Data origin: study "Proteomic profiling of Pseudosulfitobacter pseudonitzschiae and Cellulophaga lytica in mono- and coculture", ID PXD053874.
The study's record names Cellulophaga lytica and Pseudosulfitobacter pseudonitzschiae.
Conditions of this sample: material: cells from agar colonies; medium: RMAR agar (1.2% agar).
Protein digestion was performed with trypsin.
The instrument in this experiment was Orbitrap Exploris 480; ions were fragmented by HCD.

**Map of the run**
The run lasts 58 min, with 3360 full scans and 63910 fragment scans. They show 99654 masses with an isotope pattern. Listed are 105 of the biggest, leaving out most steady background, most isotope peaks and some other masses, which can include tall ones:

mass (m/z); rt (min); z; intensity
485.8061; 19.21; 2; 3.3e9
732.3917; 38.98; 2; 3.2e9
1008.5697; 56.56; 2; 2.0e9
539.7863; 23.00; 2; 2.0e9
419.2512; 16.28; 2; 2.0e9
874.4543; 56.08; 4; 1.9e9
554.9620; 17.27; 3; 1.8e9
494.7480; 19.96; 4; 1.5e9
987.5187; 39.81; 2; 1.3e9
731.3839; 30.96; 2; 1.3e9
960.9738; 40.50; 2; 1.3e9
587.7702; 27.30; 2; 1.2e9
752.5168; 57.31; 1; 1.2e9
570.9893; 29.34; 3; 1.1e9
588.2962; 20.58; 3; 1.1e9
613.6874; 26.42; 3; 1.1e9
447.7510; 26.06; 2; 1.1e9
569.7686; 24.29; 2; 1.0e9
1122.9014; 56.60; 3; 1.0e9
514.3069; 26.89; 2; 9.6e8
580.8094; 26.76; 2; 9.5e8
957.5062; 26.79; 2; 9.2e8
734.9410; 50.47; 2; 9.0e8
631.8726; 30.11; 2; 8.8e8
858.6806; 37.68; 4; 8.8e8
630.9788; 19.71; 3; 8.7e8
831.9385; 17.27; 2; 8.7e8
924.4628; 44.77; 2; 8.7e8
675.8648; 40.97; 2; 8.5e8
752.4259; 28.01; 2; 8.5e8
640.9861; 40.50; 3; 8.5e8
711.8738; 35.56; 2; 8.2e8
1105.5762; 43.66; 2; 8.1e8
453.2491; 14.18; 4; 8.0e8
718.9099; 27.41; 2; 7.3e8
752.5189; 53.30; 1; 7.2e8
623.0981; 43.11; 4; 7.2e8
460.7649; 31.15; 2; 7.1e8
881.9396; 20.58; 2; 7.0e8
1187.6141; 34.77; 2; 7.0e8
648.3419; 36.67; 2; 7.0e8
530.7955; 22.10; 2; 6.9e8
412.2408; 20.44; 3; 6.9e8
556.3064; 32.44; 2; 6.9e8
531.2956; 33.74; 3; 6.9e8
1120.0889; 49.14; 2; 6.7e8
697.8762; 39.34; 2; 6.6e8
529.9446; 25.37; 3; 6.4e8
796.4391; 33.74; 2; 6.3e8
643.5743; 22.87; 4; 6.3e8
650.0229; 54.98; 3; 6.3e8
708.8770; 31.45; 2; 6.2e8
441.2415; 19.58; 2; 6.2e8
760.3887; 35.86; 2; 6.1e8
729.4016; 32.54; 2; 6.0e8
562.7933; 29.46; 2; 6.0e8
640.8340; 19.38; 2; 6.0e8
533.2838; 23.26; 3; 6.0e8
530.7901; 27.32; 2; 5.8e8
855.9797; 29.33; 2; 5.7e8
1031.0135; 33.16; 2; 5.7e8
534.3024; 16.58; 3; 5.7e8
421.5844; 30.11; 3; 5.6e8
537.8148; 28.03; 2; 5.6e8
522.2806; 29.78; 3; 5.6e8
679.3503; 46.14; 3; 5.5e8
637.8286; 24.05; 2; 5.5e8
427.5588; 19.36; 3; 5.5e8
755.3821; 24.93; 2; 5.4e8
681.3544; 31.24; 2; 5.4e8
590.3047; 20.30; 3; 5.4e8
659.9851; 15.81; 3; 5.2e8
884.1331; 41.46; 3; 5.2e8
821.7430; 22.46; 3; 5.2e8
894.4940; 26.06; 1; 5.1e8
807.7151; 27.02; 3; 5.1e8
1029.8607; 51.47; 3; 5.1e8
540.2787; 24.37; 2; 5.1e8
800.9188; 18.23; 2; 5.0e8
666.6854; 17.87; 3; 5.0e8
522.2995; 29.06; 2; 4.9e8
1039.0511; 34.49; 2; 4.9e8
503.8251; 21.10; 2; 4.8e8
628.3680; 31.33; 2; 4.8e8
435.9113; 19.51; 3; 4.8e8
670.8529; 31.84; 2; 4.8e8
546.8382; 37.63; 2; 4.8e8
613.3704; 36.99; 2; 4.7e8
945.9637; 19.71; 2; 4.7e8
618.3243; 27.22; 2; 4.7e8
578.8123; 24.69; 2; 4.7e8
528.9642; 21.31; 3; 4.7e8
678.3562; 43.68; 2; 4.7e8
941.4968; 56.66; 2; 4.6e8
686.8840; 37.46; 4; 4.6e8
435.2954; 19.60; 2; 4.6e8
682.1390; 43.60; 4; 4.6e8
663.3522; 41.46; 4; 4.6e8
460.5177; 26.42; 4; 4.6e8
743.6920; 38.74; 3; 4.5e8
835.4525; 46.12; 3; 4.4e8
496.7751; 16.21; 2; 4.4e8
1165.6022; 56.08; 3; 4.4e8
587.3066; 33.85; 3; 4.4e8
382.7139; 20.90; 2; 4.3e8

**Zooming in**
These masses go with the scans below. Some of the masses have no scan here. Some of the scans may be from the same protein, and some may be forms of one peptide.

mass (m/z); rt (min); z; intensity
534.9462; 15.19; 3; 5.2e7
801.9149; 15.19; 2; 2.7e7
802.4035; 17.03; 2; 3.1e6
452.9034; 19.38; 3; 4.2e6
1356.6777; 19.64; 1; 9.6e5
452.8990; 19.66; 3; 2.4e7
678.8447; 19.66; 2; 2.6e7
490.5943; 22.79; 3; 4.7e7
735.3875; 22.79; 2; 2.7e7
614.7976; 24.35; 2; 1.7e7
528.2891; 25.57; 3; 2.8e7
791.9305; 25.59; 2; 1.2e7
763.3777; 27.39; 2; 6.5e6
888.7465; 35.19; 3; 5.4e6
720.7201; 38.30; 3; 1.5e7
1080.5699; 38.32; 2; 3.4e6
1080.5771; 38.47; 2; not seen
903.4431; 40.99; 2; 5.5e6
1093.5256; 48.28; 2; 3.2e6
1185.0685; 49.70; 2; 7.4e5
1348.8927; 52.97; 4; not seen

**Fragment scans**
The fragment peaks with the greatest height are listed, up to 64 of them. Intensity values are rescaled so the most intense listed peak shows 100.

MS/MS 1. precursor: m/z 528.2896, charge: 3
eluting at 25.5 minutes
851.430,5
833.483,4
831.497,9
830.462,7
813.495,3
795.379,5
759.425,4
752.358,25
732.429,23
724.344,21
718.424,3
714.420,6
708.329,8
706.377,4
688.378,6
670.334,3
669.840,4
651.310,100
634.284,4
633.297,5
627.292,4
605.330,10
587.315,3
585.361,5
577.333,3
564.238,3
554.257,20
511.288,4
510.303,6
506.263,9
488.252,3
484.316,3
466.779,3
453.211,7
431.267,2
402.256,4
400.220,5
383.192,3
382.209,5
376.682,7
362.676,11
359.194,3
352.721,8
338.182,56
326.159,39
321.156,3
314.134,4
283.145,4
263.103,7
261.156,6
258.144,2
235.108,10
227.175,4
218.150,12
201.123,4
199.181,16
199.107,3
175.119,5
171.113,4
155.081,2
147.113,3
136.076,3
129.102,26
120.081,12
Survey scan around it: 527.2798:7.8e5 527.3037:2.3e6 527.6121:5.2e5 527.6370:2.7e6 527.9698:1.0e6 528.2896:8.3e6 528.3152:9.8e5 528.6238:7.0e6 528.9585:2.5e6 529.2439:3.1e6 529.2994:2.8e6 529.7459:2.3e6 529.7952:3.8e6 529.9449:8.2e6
Putative peptide: LIKETFVTPTDYR
P(correct): 99%
Source protein: L-glutamate gamma-semialdehyde dehydrogenase (Celly_0635, F0RB68)
Peak labels:
651.31,y5
338.18,y2
326.16,y5(2+)
752.36,y6
732.43,b6
554.26,y4
199.18,a2
120.08,immonium F
831.50,b7
506.26,internal KETF
376.68,y6(2+)
453.21,y3
714.42,b6-H2O
175.12,y1
585.36,b5
633.30,y5-H2O
851.43,y7
314.13,internal PTD
634.28,y5-NH3
171.11,internal TP-CO
669.84,y11-H2O(2+)
227.18,b2
201.12,internal VT
466.78,b8(2+)
136.08,immonium Y
359.19,internal KET
199.11,internal TP
484.32,b4
321.16,y2-NH3
813.50,b7-H2O
670.33,y11-NH3(2+)
258.14,internal KE

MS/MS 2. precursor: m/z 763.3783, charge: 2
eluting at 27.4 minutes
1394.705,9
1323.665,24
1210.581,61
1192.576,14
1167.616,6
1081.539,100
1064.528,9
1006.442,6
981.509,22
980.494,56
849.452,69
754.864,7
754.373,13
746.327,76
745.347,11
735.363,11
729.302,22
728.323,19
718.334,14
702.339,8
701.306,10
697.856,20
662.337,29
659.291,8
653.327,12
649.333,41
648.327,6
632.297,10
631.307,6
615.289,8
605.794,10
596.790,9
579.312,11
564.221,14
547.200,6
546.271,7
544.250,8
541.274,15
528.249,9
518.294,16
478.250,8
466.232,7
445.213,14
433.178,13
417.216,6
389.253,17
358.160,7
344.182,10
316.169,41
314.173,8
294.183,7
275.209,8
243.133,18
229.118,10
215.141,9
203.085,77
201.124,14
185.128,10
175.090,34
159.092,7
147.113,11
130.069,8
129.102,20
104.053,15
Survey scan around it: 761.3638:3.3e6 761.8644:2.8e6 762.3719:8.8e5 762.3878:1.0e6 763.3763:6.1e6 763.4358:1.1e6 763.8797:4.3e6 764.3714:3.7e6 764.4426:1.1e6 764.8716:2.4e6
Putative peptide: not identified

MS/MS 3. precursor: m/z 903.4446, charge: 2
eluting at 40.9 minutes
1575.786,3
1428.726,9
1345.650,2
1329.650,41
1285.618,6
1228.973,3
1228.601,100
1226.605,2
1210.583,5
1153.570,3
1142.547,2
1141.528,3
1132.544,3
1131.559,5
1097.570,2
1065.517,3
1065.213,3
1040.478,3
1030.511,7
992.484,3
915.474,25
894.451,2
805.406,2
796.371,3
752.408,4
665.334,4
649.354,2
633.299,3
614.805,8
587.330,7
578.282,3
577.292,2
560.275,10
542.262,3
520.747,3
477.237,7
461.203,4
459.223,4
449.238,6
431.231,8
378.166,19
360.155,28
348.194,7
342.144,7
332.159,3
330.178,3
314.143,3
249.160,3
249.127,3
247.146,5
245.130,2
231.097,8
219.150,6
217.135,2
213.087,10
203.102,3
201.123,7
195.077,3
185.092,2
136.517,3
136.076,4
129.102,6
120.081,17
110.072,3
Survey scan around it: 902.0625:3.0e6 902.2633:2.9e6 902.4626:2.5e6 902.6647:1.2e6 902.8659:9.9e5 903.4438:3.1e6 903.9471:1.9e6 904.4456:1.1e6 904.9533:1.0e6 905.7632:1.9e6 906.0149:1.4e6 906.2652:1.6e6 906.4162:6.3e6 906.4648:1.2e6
Putative peptide: ETFVTPTDYRYPFLG
P(correct): 99%
Source protein: L-glutamate gamma-semialdehyde dehydrogenase (Celly_0635, F0RB68)
Peak labels:
1228.60,y10
1329.65,y11
360.16,b3-H2O
915.47,y7
378.17,b3
120.08,immonium F
560.28,b5-H2O
213.09,b2-H2O
1428.73,y12
231.10,b2
614.81,y10(2+)
348.19,internal TFV
1030.51,y8
201.12,internal VT
477.24,b4
449.24,a4
219.15,internal FV-CO
1210.58,b10
1131.56,y9
247.15,internal FV
136.08,immonium Y
665.33,y11(2+)
752.41,y6
459.22,b4-H2O
1575.79,y13
203.10,a2
578.28,b5
633.30,internal PTDYR
894.45,precursor-H2O(2+)
217.14,internal PF-CO
245.13,internal PF

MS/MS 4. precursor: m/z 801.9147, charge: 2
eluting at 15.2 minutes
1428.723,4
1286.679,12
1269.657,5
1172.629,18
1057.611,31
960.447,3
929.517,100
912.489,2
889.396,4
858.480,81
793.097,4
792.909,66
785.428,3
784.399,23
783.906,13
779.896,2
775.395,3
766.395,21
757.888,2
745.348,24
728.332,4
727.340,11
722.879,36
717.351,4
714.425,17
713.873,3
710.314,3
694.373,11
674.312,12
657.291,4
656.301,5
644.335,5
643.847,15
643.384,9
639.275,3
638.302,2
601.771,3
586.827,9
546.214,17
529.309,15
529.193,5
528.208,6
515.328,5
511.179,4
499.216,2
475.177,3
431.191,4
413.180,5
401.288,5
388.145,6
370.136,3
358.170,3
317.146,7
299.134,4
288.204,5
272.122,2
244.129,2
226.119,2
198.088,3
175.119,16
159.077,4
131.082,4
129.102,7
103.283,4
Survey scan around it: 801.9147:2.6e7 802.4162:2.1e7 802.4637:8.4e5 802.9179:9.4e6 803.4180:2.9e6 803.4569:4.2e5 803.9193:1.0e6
Putative peptide: ASGTNDKAGSAQNLLR
P(correct): 99%
Source protein: L-glutamate gamma-semialdehyde dehydrogenase (Celly_0635, F0RB68)
Peak labels:
929.52,y9
858.48,y8
792.91,precursor-H2O(2+)
722.88,y14(2+)
1057.61,y10
745.35,b8
766.40,y15(2+)
1172.63,y11
714.43,y6
546.21,b6
175.12,y1
643.85,y12(2+)
529.31,y10(2+)
674.31,b7
1286.68,y12
694.37,y13(2+)
727.34,b8-H2O
643.38,y5
586.83,y11(2+)
317.15,b4
388.15,internal GTND
528.21,b6-H2O
529.19,b6-NH3
413.18,b5-H2O
401.29,y3
515.33,y4
656.30,b7-H2O
1269.66,y12-NH3
288.20,y2
657.29,b7-NH3
431.19,b5
131.08,a2
889.40,b10
717.35,a8
1428.72,b15
299.13,b4-H2O
159.08,b2
713.87,y14-H2O(2+)
601.77,b13(2+)
198.09,b3-H2O
358.17,internal NDK
960.45,b11
912.49,y9-NH3
757.89,y15-NH3(2+)
244.13,internal DK

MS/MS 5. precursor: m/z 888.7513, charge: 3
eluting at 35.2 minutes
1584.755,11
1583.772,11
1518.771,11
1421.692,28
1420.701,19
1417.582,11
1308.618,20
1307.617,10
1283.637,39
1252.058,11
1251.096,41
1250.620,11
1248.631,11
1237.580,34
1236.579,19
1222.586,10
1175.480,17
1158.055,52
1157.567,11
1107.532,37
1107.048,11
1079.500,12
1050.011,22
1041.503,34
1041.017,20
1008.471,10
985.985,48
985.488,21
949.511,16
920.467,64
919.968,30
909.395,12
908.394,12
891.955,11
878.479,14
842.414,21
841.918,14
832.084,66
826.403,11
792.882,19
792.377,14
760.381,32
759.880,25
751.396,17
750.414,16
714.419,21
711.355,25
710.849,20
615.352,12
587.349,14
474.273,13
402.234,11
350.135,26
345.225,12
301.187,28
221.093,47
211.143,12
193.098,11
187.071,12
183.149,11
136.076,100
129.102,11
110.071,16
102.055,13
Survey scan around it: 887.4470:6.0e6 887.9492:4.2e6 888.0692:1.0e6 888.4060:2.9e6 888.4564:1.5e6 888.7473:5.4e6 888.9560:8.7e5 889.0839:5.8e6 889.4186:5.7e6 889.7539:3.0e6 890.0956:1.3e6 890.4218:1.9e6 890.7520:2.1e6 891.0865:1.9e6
Putative peptide: no reliable match

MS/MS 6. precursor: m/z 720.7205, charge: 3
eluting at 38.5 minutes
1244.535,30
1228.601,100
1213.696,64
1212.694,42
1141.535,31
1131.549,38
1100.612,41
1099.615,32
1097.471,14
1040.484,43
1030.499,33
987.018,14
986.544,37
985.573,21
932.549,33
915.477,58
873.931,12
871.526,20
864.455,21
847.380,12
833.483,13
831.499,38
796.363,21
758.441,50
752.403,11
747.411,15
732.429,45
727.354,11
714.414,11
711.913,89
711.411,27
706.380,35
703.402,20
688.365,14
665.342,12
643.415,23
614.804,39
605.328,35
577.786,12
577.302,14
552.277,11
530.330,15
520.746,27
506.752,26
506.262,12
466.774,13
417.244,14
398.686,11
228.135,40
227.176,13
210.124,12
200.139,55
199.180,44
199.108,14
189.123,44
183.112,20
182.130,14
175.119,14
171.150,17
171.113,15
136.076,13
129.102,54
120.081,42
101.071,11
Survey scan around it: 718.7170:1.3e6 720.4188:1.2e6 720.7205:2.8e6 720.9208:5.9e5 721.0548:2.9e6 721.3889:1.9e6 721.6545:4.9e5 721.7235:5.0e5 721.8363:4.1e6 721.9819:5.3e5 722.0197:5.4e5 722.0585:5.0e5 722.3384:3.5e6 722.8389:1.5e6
Compared with scan 3, the neutral mass is about 354.27 Da heavier. Recurring here: that scan's y6, y7, y8, y9, y10 and y10(2+). Moved by the same mass: that scan's b3 to 732.43 (b6 here), b4 to 831.50 (b7 here), b5 to 932.55 (b8 here).
Putative peptide: LIKETFVTPTDYRYPFLG
P(correct): 99%
Source protein: L-glutamate gamma-semialdehyde dehydrogenase (Celly_0635, F0RB68)
Peak labels:
1228.60,y10
915.48,y7
732.43,b6
189.12,y2
199.18,a2
120.08,immonium F
614.80,y10(2+)
831.50,b7
1131.55,y9
932.55,b8
1030.50,y8
506.75,y8-H2O(2+)
796.36,internal PTDYRY
864.46,b14(2+)
171.11,y2-H2O
466.77,b8(2+)
136.08,immonium Y
227.18,b2
506.26,internal KETF
714.41,b6-H2O
752.40,y6
Another precursor seems to contribute: QVLNNIDLLIER/2 at m/z 720.42, with y1 175.12, b2 228.14, y3 417.24, y4 530.33, y5 643.42, y6 758.44, y7 871.53, y8 985.57, y9 1099.62, y10 1212.69

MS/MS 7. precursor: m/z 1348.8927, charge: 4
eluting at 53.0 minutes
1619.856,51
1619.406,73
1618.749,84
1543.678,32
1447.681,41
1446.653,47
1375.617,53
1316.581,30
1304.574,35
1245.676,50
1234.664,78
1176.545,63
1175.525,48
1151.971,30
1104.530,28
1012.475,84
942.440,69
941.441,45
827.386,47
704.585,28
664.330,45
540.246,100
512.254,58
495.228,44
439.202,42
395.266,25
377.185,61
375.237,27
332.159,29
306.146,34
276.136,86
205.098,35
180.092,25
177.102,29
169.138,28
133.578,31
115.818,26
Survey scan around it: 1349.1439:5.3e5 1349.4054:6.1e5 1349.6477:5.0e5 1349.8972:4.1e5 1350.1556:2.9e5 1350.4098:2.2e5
Putative peptide: unidentified

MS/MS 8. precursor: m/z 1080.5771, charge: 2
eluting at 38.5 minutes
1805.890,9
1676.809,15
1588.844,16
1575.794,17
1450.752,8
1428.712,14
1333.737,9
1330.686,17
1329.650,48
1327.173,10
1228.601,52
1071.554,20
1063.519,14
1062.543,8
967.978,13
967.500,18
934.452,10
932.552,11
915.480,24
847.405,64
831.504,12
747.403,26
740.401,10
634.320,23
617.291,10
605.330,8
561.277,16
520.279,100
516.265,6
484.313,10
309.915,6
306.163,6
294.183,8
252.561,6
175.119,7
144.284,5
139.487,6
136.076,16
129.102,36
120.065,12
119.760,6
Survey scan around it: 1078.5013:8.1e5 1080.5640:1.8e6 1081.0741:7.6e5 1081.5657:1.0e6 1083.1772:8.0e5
The same neutral mass as scan 6, at another charge and at about the same time. The peaks in common include scan 6's b7, b8, y7 and y10.
Putative peptide: LIKETFVTPTDYRYPFLG
P(correct): 90%
Source protein: L-glutamate gamma-semialdehyde dehydrogenase (Celly_0635, F0RB68)
Peak labels:
1228.60,y10
1329.65,y11
915.48,y7
1071.55,precursor-H2O(2+)
967.50,y16(2+)
1575.79,y13
136.08,immonium Y
1676.81,y14
1428.71,y12
831.50,b7
932.55,b8
484.31,b4
1805.89,y15

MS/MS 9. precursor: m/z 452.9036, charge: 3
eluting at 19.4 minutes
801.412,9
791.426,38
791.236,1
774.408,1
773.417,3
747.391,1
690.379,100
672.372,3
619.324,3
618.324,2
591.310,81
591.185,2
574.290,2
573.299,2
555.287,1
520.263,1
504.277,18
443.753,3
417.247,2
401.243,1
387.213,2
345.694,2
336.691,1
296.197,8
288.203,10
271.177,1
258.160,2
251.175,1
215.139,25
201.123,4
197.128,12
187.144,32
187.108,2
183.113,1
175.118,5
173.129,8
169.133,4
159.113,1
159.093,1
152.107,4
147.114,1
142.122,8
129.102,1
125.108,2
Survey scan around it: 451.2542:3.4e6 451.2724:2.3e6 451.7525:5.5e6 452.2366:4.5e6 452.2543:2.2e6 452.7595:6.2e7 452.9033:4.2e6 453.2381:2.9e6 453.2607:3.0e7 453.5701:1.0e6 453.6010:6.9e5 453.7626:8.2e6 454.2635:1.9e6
Putative peptide: unassigned
Several fragments fit a peptide of similar m/z: LTVSSELR/2 at m/z 452.76, with y1 175.12, b2 215.14, y2 288.20, b4 401.24, y3 417.25, y4 504.28, y5 591.31, y6 690.38, y7 791.43

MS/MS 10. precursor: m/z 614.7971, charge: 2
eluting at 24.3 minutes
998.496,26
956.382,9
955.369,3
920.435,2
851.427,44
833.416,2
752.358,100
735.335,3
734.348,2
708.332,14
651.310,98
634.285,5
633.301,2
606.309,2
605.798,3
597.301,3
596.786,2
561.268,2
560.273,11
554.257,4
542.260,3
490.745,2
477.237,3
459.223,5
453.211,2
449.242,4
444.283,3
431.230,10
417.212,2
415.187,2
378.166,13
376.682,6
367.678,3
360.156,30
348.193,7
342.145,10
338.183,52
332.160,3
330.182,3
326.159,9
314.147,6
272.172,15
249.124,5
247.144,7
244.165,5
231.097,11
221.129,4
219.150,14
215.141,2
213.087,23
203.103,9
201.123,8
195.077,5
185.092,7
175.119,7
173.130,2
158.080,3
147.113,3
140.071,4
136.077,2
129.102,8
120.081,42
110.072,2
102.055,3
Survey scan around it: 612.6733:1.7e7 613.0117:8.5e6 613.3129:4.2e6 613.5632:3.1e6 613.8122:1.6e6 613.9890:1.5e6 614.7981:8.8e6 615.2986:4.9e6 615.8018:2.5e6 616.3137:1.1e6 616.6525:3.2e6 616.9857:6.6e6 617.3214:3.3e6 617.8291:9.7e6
Relative to scan 1, this peptide measures about 354.27 Da lighter. Shared peaks include scan 1's y2, y3, y4, y5, y5(2+), y6, y6(2+) and y7. Moved by the same mass: scan 1's b5 to 231.10 (b2 here), b6 to 378.17 (b3 here), b7 to 477.24 (b4 here).
Putative peptide: ETFVTPTDYR
P(correct): 99%
Source protein: L-glutamate gamma-semialdehyde dehydrogenase (Celly_0635, F0RB68)
Peak labels:
752.36,y6
651.31,y5
338.18,y2
851.43,y7
120.08,immonium F
360.16,b3-H2O
998.50,y8
213.09,b2-H2O
219.15,internal FV-CO
378.17,b3
231.10,b2
560.27,b5-H2O
326.16,y5(2+)
203.10,a2
201.12,internal VT
247.14,internal FV
175.12,y1
348.19,internal TFV
376.68,y6(2+)
459.22,b4-H2O
634.29,y5-NH3
249.12,internal TF
449.24,a4
221.13,internal TF-CO
554.26,y4
477.24,b4
735.34,y6-NH3
330.18,internal TFV-H2O
102.06,a1
367.68,y6-H2O(2+)
490.75,y8-H2O(2+)
734.35,y6-H2O
136.08,immonium Y
833.42,y7-H2O
633.30,y5-H2O
417.21,y7-H2O(2+)
173.13,internal VT-CO
453.21,y3

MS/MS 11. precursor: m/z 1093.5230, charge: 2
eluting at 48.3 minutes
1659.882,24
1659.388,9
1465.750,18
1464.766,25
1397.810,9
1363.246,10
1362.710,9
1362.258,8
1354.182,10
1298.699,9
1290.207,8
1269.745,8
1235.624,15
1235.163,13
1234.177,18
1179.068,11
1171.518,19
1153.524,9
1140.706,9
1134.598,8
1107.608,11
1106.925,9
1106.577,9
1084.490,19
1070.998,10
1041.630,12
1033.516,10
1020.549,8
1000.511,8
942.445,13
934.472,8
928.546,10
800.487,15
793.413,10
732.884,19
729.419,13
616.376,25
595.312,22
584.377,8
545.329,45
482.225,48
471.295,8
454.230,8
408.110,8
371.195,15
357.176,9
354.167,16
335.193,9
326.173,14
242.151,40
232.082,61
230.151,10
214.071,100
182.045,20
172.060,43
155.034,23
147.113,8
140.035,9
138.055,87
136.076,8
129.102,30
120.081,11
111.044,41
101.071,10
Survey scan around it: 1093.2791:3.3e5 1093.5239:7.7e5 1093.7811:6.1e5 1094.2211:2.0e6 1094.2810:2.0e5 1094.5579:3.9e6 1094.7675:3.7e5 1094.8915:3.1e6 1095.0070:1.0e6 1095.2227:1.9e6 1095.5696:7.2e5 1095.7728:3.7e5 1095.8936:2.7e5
Putative peptide: unknown
Several fragments fit a peptide of similar m/z: TPIDVDEGGEASPTAETNVQEVIQAIAPITSK/3 at m/z 1094.22, with y1 147.11, y3 335.19, y5 545.33, y8 800.49, y9 928.55, y10 1041.63, y11 1140.71, b12 1171.52, y12 1269.75

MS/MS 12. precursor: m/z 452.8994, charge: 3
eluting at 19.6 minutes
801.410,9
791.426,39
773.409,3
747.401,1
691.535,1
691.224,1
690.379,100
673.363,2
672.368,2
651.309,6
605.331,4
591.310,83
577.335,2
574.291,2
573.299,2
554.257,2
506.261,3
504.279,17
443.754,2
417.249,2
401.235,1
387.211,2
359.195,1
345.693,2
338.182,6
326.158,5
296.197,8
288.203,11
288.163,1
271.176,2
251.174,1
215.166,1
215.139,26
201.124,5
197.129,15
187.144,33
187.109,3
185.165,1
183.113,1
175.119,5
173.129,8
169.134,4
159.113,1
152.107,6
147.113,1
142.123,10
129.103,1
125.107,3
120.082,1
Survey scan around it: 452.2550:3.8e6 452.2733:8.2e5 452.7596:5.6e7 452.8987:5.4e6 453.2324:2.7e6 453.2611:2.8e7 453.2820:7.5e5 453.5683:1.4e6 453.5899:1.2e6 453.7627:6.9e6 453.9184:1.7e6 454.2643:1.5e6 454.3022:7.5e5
Against scan 10, the neutral mass is about 128.10 Da heavier. Recurring here: that scan's y1, y2, y4, y5 and y5(2+). Moved by the same mass: scan 10's b2 to 359.20 (b3 here), b3 to 506.26 (b4 here), b4 to 605.33 (b5 here).
Putative peptide: KETFVTPTDYR
P(correct): 90%
Source protein: L-glutamate gamma-semialdehyde dehydrogenase (Celly_0635, F0RB68)
Peak labels:
651.31,y5
338.18,y2
175.12,y1
326.16,y5(2+)
605.33,b5
506.26,b4
577.34,a5
554.26,y4
120.08,immonium F
359.20,b3

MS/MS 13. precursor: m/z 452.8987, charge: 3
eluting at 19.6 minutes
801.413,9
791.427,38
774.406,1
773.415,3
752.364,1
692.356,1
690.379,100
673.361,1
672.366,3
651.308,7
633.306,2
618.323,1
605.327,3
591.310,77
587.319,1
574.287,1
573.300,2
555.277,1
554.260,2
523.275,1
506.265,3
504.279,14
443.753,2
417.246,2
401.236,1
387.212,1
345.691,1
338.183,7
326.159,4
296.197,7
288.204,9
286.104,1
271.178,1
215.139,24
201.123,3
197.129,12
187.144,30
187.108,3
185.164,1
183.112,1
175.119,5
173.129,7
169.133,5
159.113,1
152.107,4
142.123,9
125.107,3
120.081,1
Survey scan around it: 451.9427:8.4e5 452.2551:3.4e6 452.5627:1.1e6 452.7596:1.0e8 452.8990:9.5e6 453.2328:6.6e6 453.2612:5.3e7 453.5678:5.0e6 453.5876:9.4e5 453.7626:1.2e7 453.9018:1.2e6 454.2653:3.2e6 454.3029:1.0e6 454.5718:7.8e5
The same precursor as scan 12 and at about the same time. Shared peaks include scan 12's b4, b5, y1, y2, y4, y5 and y5(2+).
Putative peptide: KETFVTPTDYR
P(correct): 85%
Source protein: L-glutamate gamma-semialdehyde dehydrogenase (Celly_0635, F0RB68)
Peak labels:
651.31,y5
338.18,y2
175.12,y1
326.16,y5(2+)
506.27,b4
605.33,b5
554.26,y4
633.31,y5-H2O
120.08,immonium F
752.36,y6
587.32,b5-H2O

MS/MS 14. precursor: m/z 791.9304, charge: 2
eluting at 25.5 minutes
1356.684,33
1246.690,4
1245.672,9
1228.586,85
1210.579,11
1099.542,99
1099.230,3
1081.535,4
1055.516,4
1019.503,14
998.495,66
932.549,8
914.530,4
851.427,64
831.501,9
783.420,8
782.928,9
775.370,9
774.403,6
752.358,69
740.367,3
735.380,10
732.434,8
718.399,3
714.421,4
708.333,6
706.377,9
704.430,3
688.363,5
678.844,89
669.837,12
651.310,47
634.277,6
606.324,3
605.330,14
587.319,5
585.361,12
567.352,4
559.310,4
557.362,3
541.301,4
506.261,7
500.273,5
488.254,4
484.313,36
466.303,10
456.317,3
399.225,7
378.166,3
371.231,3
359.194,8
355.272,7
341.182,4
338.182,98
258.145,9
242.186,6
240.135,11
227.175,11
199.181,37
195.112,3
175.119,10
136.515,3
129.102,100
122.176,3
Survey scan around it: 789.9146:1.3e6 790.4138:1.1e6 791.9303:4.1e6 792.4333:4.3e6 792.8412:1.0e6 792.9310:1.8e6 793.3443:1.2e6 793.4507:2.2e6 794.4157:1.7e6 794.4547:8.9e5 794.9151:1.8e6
Same neutral mass as scan 1, at another charge and at about the same time. Shared peaks include that scan's b5, b6, b7, y1, y2, y5, y6 and y7.
Putative peptide: LIKETFVTPTDYR
P(correct): 99%
Source protein: L-glutamate gamma-semialdehyde dehydrogenase (Celly_0635, F0RB68)
Peak labels:
1099.54,y9
338.18,y2
678.84,y11(2+)
1228.59,y10
752.36,y6
998.50,y8
851.43,y7
651.31,y5
199.18,a2
484.31,b4
1356.68,y11
585.36,b5
669.84,y11-H2O(2+)
240.14,internal KE-H2O
1210.58,y10-H2O
227.18,b2
466.30,b4-H2O
735.38,y12(2+)
175.12,y1
831.50,b7
1245.67,b11
258.15,internal KE
782.93,precursor-H2O(2+)
732.43,b6
359.19,internal KET
783.42,precursor-NH3(2+)
932.55,b8
506.26,internal KETF
399.23,internal VTPT
355.27,b3
242.19,internal IK
1081.54,y9-H2O
567.35,b5-H2O
341.18,internal KET-H2O
714.42,b6-H2O
914.53,b8-H2O
371.23,internal IKE
557.36,a5
704.43,a6
378.17,internal ETF
456.32,a4

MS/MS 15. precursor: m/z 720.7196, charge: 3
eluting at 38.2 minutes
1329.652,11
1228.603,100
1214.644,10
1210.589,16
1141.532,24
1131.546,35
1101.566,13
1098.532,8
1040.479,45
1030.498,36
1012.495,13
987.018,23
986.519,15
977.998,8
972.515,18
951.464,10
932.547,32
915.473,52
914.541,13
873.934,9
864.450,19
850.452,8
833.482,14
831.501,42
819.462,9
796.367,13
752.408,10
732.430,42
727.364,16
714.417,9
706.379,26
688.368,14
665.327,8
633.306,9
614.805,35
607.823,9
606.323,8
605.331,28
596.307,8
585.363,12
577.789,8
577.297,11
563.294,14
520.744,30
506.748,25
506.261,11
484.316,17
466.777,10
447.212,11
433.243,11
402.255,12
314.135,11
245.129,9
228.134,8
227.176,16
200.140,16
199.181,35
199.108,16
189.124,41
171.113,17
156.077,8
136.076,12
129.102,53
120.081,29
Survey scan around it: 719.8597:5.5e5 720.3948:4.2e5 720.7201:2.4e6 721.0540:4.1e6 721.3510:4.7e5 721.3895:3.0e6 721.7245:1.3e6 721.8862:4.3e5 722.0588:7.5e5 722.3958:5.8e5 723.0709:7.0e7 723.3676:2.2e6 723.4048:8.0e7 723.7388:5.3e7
The same neutral mass as scan 8, at another charge and at about the same time. Recurring here: scan 8's b4, b7, b8, y7, y10 and y11.
Putative peptide: LIKETFVTPTDYRYPFLG
P(correct): 99%
Source protein: L-glutamate gamma-semialdehyde dehydrogenase (Celly_0635, F0RB68)
Peak labels:
1228.60,y10
915.47,y7
831.50,b7
732.43,b6
189.12,y2
1030.50,y8
614.81,y10(2+)
199.18,a2
1131.55,y9
932.55,b8
120.08,immonium F
506.75,y8-H2O(2+)
987.02,b16(2+) isotope
864.45,b14(2+)
484.32,b4
171.11,y2-H2O
227.18,b2
1210.59,y10-H2O
199.11,internal TP
986.52,b16(2+)
1012.50,y8-H2O
914.54,b8-H2O
796.37,internal PTDYRY
585.36,b5
136.08,immonium Y
433.24,y4
1329.65,y11
314.14,internal PTD
506.26,internal KETF
752.41,y6
466.78,b8(2+)
245.13,internal PF
714.42,b6-H2O
596.31,y5
665.33,y11(2+)
978.00,b16-NH3(2+)

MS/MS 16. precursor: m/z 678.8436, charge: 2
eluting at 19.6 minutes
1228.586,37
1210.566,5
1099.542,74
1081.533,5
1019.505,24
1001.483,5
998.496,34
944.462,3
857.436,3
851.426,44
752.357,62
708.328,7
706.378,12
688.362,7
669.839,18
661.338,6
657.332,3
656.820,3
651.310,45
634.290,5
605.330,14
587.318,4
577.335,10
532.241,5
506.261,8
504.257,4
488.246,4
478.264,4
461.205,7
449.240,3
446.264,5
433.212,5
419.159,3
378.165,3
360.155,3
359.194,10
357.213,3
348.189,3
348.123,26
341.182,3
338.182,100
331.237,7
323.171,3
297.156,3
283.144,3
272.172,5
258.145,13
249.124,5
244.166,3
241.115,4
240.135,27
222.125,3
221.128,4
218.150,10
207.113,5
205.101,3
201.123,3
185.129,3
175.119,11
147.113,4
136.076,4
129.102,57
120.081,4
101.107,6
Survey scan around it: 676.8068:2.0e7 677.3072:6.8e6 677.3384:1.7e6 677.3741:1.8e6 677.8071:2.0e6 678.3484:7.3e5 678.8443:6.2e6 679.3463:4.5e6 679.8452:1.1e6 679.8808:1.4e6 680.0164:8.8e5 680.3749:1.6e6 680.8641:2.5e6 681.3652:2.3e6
Same neutral mass as scan 13, in a different charge state and at about the same time. Recurring here: scan 13's b4, b5, y1, y2, y5 and y6.
Putative peptide: KETFVTPTDYR
P(correct): 99%
Source protein: L-glutamate gamma-semialdehyde dehydrogenase (Celly_0635, F0RB68)
Peak labels:
338.18,y2
1099.54,y9
752.36,y6
651.31,y5
851.43,y7
1228.59,y10
998.50,y8
240.14,b2-H2O
1019.51,b9
669.84,precursor-H2O(2+)
605.33,b5
258.15,b2
706.38,b6
175.12,y1
577.34,a5
359.19,b3
506.26,b4
688.36,b6-H2O
101.11,a1
249.12,internal TF
1081.53,y9-H2O
1210.57,y10-H2O
634.29,y5-NH3
136.08,immonium Y
587.32,b5-H2O
120.08,immonium F
221.13,internal TF-CO
488.25,b4-H2O
478.26,a4
360.16,internal ETF-H2O
201.12,internal VT
449.24,internal TFVT
341.18,b3-H2O
378.17,internal ETF

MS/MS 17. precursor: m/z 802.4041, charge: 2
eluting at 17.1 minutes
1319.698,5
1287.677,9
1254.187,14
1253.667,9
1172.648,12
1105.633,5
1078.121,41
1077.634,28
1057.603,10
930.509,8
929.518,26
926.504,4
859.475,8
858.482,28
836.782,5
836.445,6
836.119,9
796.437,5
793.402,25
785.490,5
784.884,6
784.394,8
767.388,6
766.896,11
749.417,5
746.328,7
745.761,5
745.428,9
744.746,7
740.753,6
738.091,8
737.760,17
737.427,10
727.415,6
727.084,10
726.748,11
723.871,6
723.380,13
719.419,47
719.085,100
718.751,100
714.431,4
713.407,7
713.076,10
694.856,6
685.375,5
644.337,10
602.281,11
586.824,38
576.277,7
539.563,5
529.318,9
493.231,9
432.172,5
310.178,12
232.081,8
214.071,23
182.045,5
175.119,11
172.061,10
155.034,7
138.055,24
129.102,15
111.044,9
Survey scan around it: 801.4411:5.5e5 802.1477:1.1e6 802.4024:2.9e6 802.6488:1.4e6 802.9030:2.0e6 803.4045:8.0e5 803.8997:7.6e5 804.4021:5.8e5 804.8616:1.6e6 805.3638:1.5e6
Relative to scan 4, this peptide measures about 0.98 Da heavier. The peaks in common include scan 4's y1, y6, y8, y9, y10, y10(2+), y11 and y11(2+). Moved by the same mass, divided by the ion's charge: scan 4's b5 to 432.17, b8 to 746.33, y12 to 1287.68, y12(2+) to 644.34, y13(2+) to 694.86.
Putative peptide: ASGTN(deam)DKAGSAQNLLR
P(correct): 99%
Source protein: L-glutamate gamma-semialdehyde dehydrogenase (Celly_0635, F0RB68)
Peak labels:
586.82,y11(2+)
858.48,y8
929.52,y9
793.40,precursor-H2O(2+)
723.38,y14(2+)
1172.65,y11
766.90,y15(2+)
175.12,y1
644.34,y12(2+)
1057.60,y10
1287.68,y12
529.32,y10(2+)
746.33,b8
694.86,y13(2+)
432.17,b5
714.43,y6

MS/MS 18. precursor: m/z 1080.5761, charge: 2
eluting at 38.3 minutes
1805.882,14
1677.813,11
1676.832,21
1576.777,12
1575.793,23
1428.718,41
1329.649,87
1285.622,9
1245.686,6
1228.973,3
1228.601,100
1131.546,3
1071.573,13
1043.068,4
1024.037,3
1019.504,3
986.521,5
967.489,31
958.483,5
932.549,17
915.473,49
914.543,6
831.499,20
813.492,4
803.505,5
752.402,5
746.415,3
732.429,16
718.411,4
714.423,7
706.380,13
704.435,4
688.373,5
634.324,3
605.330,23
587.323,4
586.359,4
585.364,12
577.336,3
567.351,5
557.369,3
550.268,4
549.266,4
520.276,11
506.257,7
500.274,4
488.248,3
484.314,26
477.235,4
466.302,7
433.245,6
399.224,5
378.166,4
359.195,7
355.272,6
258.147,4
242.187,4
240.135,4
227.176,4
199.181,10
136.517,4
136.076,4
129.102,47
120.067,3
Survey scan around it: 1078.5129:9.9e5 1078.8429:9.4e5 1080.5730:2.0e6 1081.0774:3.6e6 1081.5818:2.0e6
Same neutral mass as scan 15, in a different charge state and at about the same time. The peaks in common include scan 15's b8, b16(2+), y4, y6, y7, y9, y10 and y11.
Putative peptide: LIKETFVTPTDYRYPFLG
P(correct): 99%
Source protein: L-glutamate gamma-semialdehyde dehydrogenase (Celly_0635, F0RB68)
Peak labels:
1228.60,y10
1329.65,y11
915.47,y7
1428.72,y12
967.49,y16(2+)
484.31,b4
1575.79,y13
1676.83,y14
831.50,b7
932.55,b8
732.43,b6
1805.88,y15
1071.57,precursor-H2O(2+)
585.36,b5
199.18,a2
714.42,b6-H2O
466.30,b4-H2O
359.20,internal KET
914.54,b8-H2O
433.25,y4
1245.69,b11
355.27,b3
752.40,y6
958.48,y16-H2O(2+)
803.51,a7
567.35,b5-H2O
399.22,internal VTPT
986.52,b16(2+)
242.19,internal IK
704.44,a6
240.14,internal KE-H2O
136.08,immonium Y
258.15,internal KE
227.18,b2
477.24,internal ETFV
378.17,internal ETF
813.49,b7-H2O
1043.07,b17(2+)
557.37,a5
1024.04,y17(2+)
1131.55,y9

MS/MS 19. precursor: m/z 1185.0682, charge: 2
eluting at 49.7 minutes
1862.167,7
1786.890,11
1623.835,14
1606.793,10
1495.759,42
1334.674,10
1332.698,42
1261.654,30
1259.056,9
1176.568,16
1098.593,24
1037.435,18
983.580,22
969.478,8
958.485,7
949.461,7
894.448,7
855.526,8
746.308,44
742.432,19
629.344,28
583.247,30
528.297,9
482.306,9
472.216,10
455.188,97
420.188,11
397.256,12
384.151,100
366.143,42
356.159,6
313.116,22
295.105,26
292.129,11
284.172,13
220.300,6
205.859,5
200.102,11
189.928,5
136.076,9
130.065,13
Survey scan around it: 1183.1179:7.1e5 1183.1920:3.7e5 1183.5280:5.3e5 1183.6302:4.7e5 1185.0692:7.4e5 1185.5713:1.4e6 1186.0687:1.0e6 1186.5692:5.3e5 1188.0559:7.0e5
Putative peptide: unknown

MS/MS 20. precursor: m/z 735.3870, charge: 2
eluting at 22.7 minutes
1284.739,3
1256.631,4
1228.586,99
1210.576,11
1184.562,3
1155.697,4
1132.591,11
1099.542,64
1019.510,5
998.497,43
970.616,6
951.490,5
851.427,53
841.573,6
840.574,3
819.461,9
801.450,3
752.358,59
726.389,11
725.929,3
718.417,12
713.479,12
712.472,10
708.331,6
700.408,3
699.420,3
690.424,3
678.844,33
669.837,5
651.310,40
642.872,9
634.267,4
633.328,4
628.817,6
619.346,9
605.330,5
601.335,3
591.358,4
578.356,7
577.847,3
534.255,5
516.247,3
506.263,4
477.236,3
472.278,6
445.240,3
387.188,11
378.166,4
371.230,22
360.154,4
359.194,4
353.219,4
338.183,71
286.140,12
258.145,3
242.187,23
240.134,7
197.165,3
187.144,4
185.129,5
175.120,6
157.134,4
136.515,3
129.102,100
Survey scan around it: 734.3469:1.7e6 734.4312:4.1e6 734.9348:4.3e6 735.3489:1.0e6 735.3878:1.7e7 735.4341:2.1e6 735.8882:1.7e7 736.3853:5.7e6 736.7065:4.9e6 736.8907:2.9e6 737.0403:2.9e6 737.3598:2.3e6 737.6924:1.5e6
Relative to scan 12, the neutral mass is about 113.08 Da heavier. The peaks in common include scan 12's y1, y2 and y5. Moved by the same mass: scan 12's b3 to 472.28 (b4 here), b4 to 619.35 (b5 here), b5 to 718.42 (b6 here).
Putative peptide: IKETFVTPTDYR
P(correct): 99%
Source protein: L-glutamate gamma-semialdehyde dehydrogenase (Celly_0635, F0RB68)
Peak labels:
1228.59,y10
338.18,y2
1099.54,y9
752.36,y6
851.43,y7
998.50,y8
651.31,y5
678.84,y11(2+)
242.19,b2
371.23,b3
718.42,b6
1210.58,y10-H2O
1132.59,b10
819.46,b7
619.35,b5
240.13,internal KE-H2O
472.28,b4
175.12,y1
669.84,y11-H2O(2+)
353.22,b3-H2O
378.17,internal ETF
506.26,internal KETF
360.15,internal ETF-H2O
359.19,internal KET
601.34,b5-H2O
258.15,internal KE
690.42,a6
700.41,b6-H2O
801.45,b7-H2O
477.24,internal ETFV

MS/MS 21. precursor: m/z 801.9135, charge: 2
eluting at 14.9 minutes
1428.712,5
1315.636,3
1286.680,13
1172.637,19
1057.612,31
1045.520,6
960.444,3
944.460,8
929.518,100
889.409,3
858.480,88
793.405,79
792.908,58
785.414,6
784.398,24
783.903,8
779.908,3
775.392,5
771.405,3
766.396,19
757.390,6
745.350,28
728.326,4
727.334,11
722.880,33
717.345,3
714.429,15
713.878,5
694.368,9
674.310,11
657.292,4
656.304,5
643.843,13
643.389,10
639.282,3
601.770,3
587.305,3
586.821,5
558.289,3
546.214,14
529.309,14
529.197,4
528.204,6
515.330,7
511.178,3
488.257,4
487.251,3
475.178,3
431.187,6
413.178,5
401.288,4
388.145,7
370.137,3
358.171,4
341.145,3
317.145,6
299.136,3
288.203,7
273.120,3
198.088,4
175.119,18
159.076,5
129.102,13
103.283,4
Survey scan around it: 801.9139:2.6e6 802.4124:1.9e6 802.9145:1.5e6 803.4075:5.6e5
The same precursor as scan 4 and at about the same time. Recurring here: that scan's y10(2+), y11, y11(2+), y12, y12(2+), y13(2+), y14(2+) and y15(2+).
Putative peptide: ASGTNDKAGSAQNLLR
P(correct): 99%
Source protein: L-glutamate gamma-semialdehyde dehydrogenase (Celly_0635, F0RB68)
Peak labels:
929.52,y9
858.48,y8
793.41,precursor-NH3(2+)
792.91,precursor-H2O(2+)
722.88,y14(2+)
1057.61,y10
745.35,b8
766.40,y15(2+)
1172.64,y11
175.12,y1
714.43,y6
546.21,b6
529.31,y10(2+)
643.84,y12(2+)
1286.68,y12
674.31,b7
727.33,b8-H2O
643.39,y5
694.37,y13(2+)
288.20,y2
388.15,internal GTND
515.33,y4
528.20,b6-H2O
317.15,b4
431.19,b5
757.39,y15-H2O(2+)
413.18,b5-H2O
656.30,b7-H2O
586.82,y11(2+)
713.88,y14-H2O(2+)
159.08,b2
1428.71,b15
401.29,y3
358.17,internal NDK
728.33,b8-NH3
198.09,b3-H2O
299.14,b4-H2O
960.44,b11
601.77,b13(2+)
1315.64,b14
273.12,internal GTN
889.41,b10

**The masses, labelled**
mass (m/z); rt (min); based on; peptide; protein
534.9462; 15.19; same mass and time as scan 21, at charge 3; ASGTNDKAGSAQNLLR; L-glutamate gamma-semialdehyde dehydrogenase (F0RB68)
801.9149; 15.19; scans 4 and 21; ASGTNDKAGSAQNLLR; L-glutamate gamma-semialdehyde dehydrogenase (F0RB68)
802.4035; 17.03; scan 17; ASGTN(deam)DKAGSAQNLLR; L-glutamate gamma-semialdehyde dehydrogenase (F0RB68)
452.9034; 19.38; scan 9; no label; -
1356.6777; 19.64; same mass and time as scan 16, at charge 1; KETFVTPTDYR; L-glutamate gamma-semialdehyde dehydrogenase (F0RB68)
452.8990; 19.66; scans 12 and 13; KETFVTPTDYR; L-glutamate gamma-semialdehyde dehydrogenase (F0RB68)
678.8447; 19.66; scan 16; KETFVTPTDYR; L-glutamate gamma-semialdehyde dehydrogenase (F0RB68)
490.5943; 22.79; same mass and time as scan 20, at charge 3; IKETFVTPTDYR; L-glutamate gamma-semialdehyde dehydrogenase (F0RB68)
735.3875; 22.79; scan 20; IKETFVTPTDYR; L-glutamate gamma-semialdehyde dehydrogenase (F0RB68)
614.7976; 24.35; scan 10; ETFVTPTDYR; L-glutamate gamma-semialdehyde dehydrogenase (F0RB68)
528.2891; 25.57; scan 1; LIKETFVTPTDYR; L-glutamate gamma-semialdehyde dehydrogenase (F0RB68)
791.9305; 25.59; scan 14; LIKETFVTPTDYR; L-glutamate gamma-semialdehyde dehydrogenase (F0RB68)
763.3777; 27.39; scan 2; no label; -
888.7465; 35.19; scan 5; no label; -
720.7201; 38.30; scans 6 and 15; LIKETFVTPTDYRYPFLG; L-glutamate gamma-semialdehyde dehydrogenase (F0RB68)
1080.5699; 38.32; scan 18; LIKETFVTPTDYRYPFLG; L-glutamate gamma-semialdehyde dehydrogenase (F0RB68)
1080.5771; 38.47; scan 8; LIKETFVTPTDYRYPFLG; L-glutamate gamma-semialdehyde dehydrogenase (F0RB68)
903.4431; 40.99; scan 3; ETFVTPTDYRYPFLG; L-glutamate gamma-semialdehyde dehydrogenase (F0RB68)
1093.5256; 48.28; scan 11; no label; -
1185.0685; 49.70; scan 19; no label; -
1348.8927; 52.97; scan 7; no label; -

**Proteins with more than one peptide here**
- Scans 1, 3, 4, 6, 8, 10, 12, 13, 14, 15, 16, 17, 18, 20 and 21: 7 peptides of L-glutamate gamma-semialdehyde dehydrogenase (Celly_0635, F0RB68). These scans cover residues 504-519 and 525-542 of its 542 residues.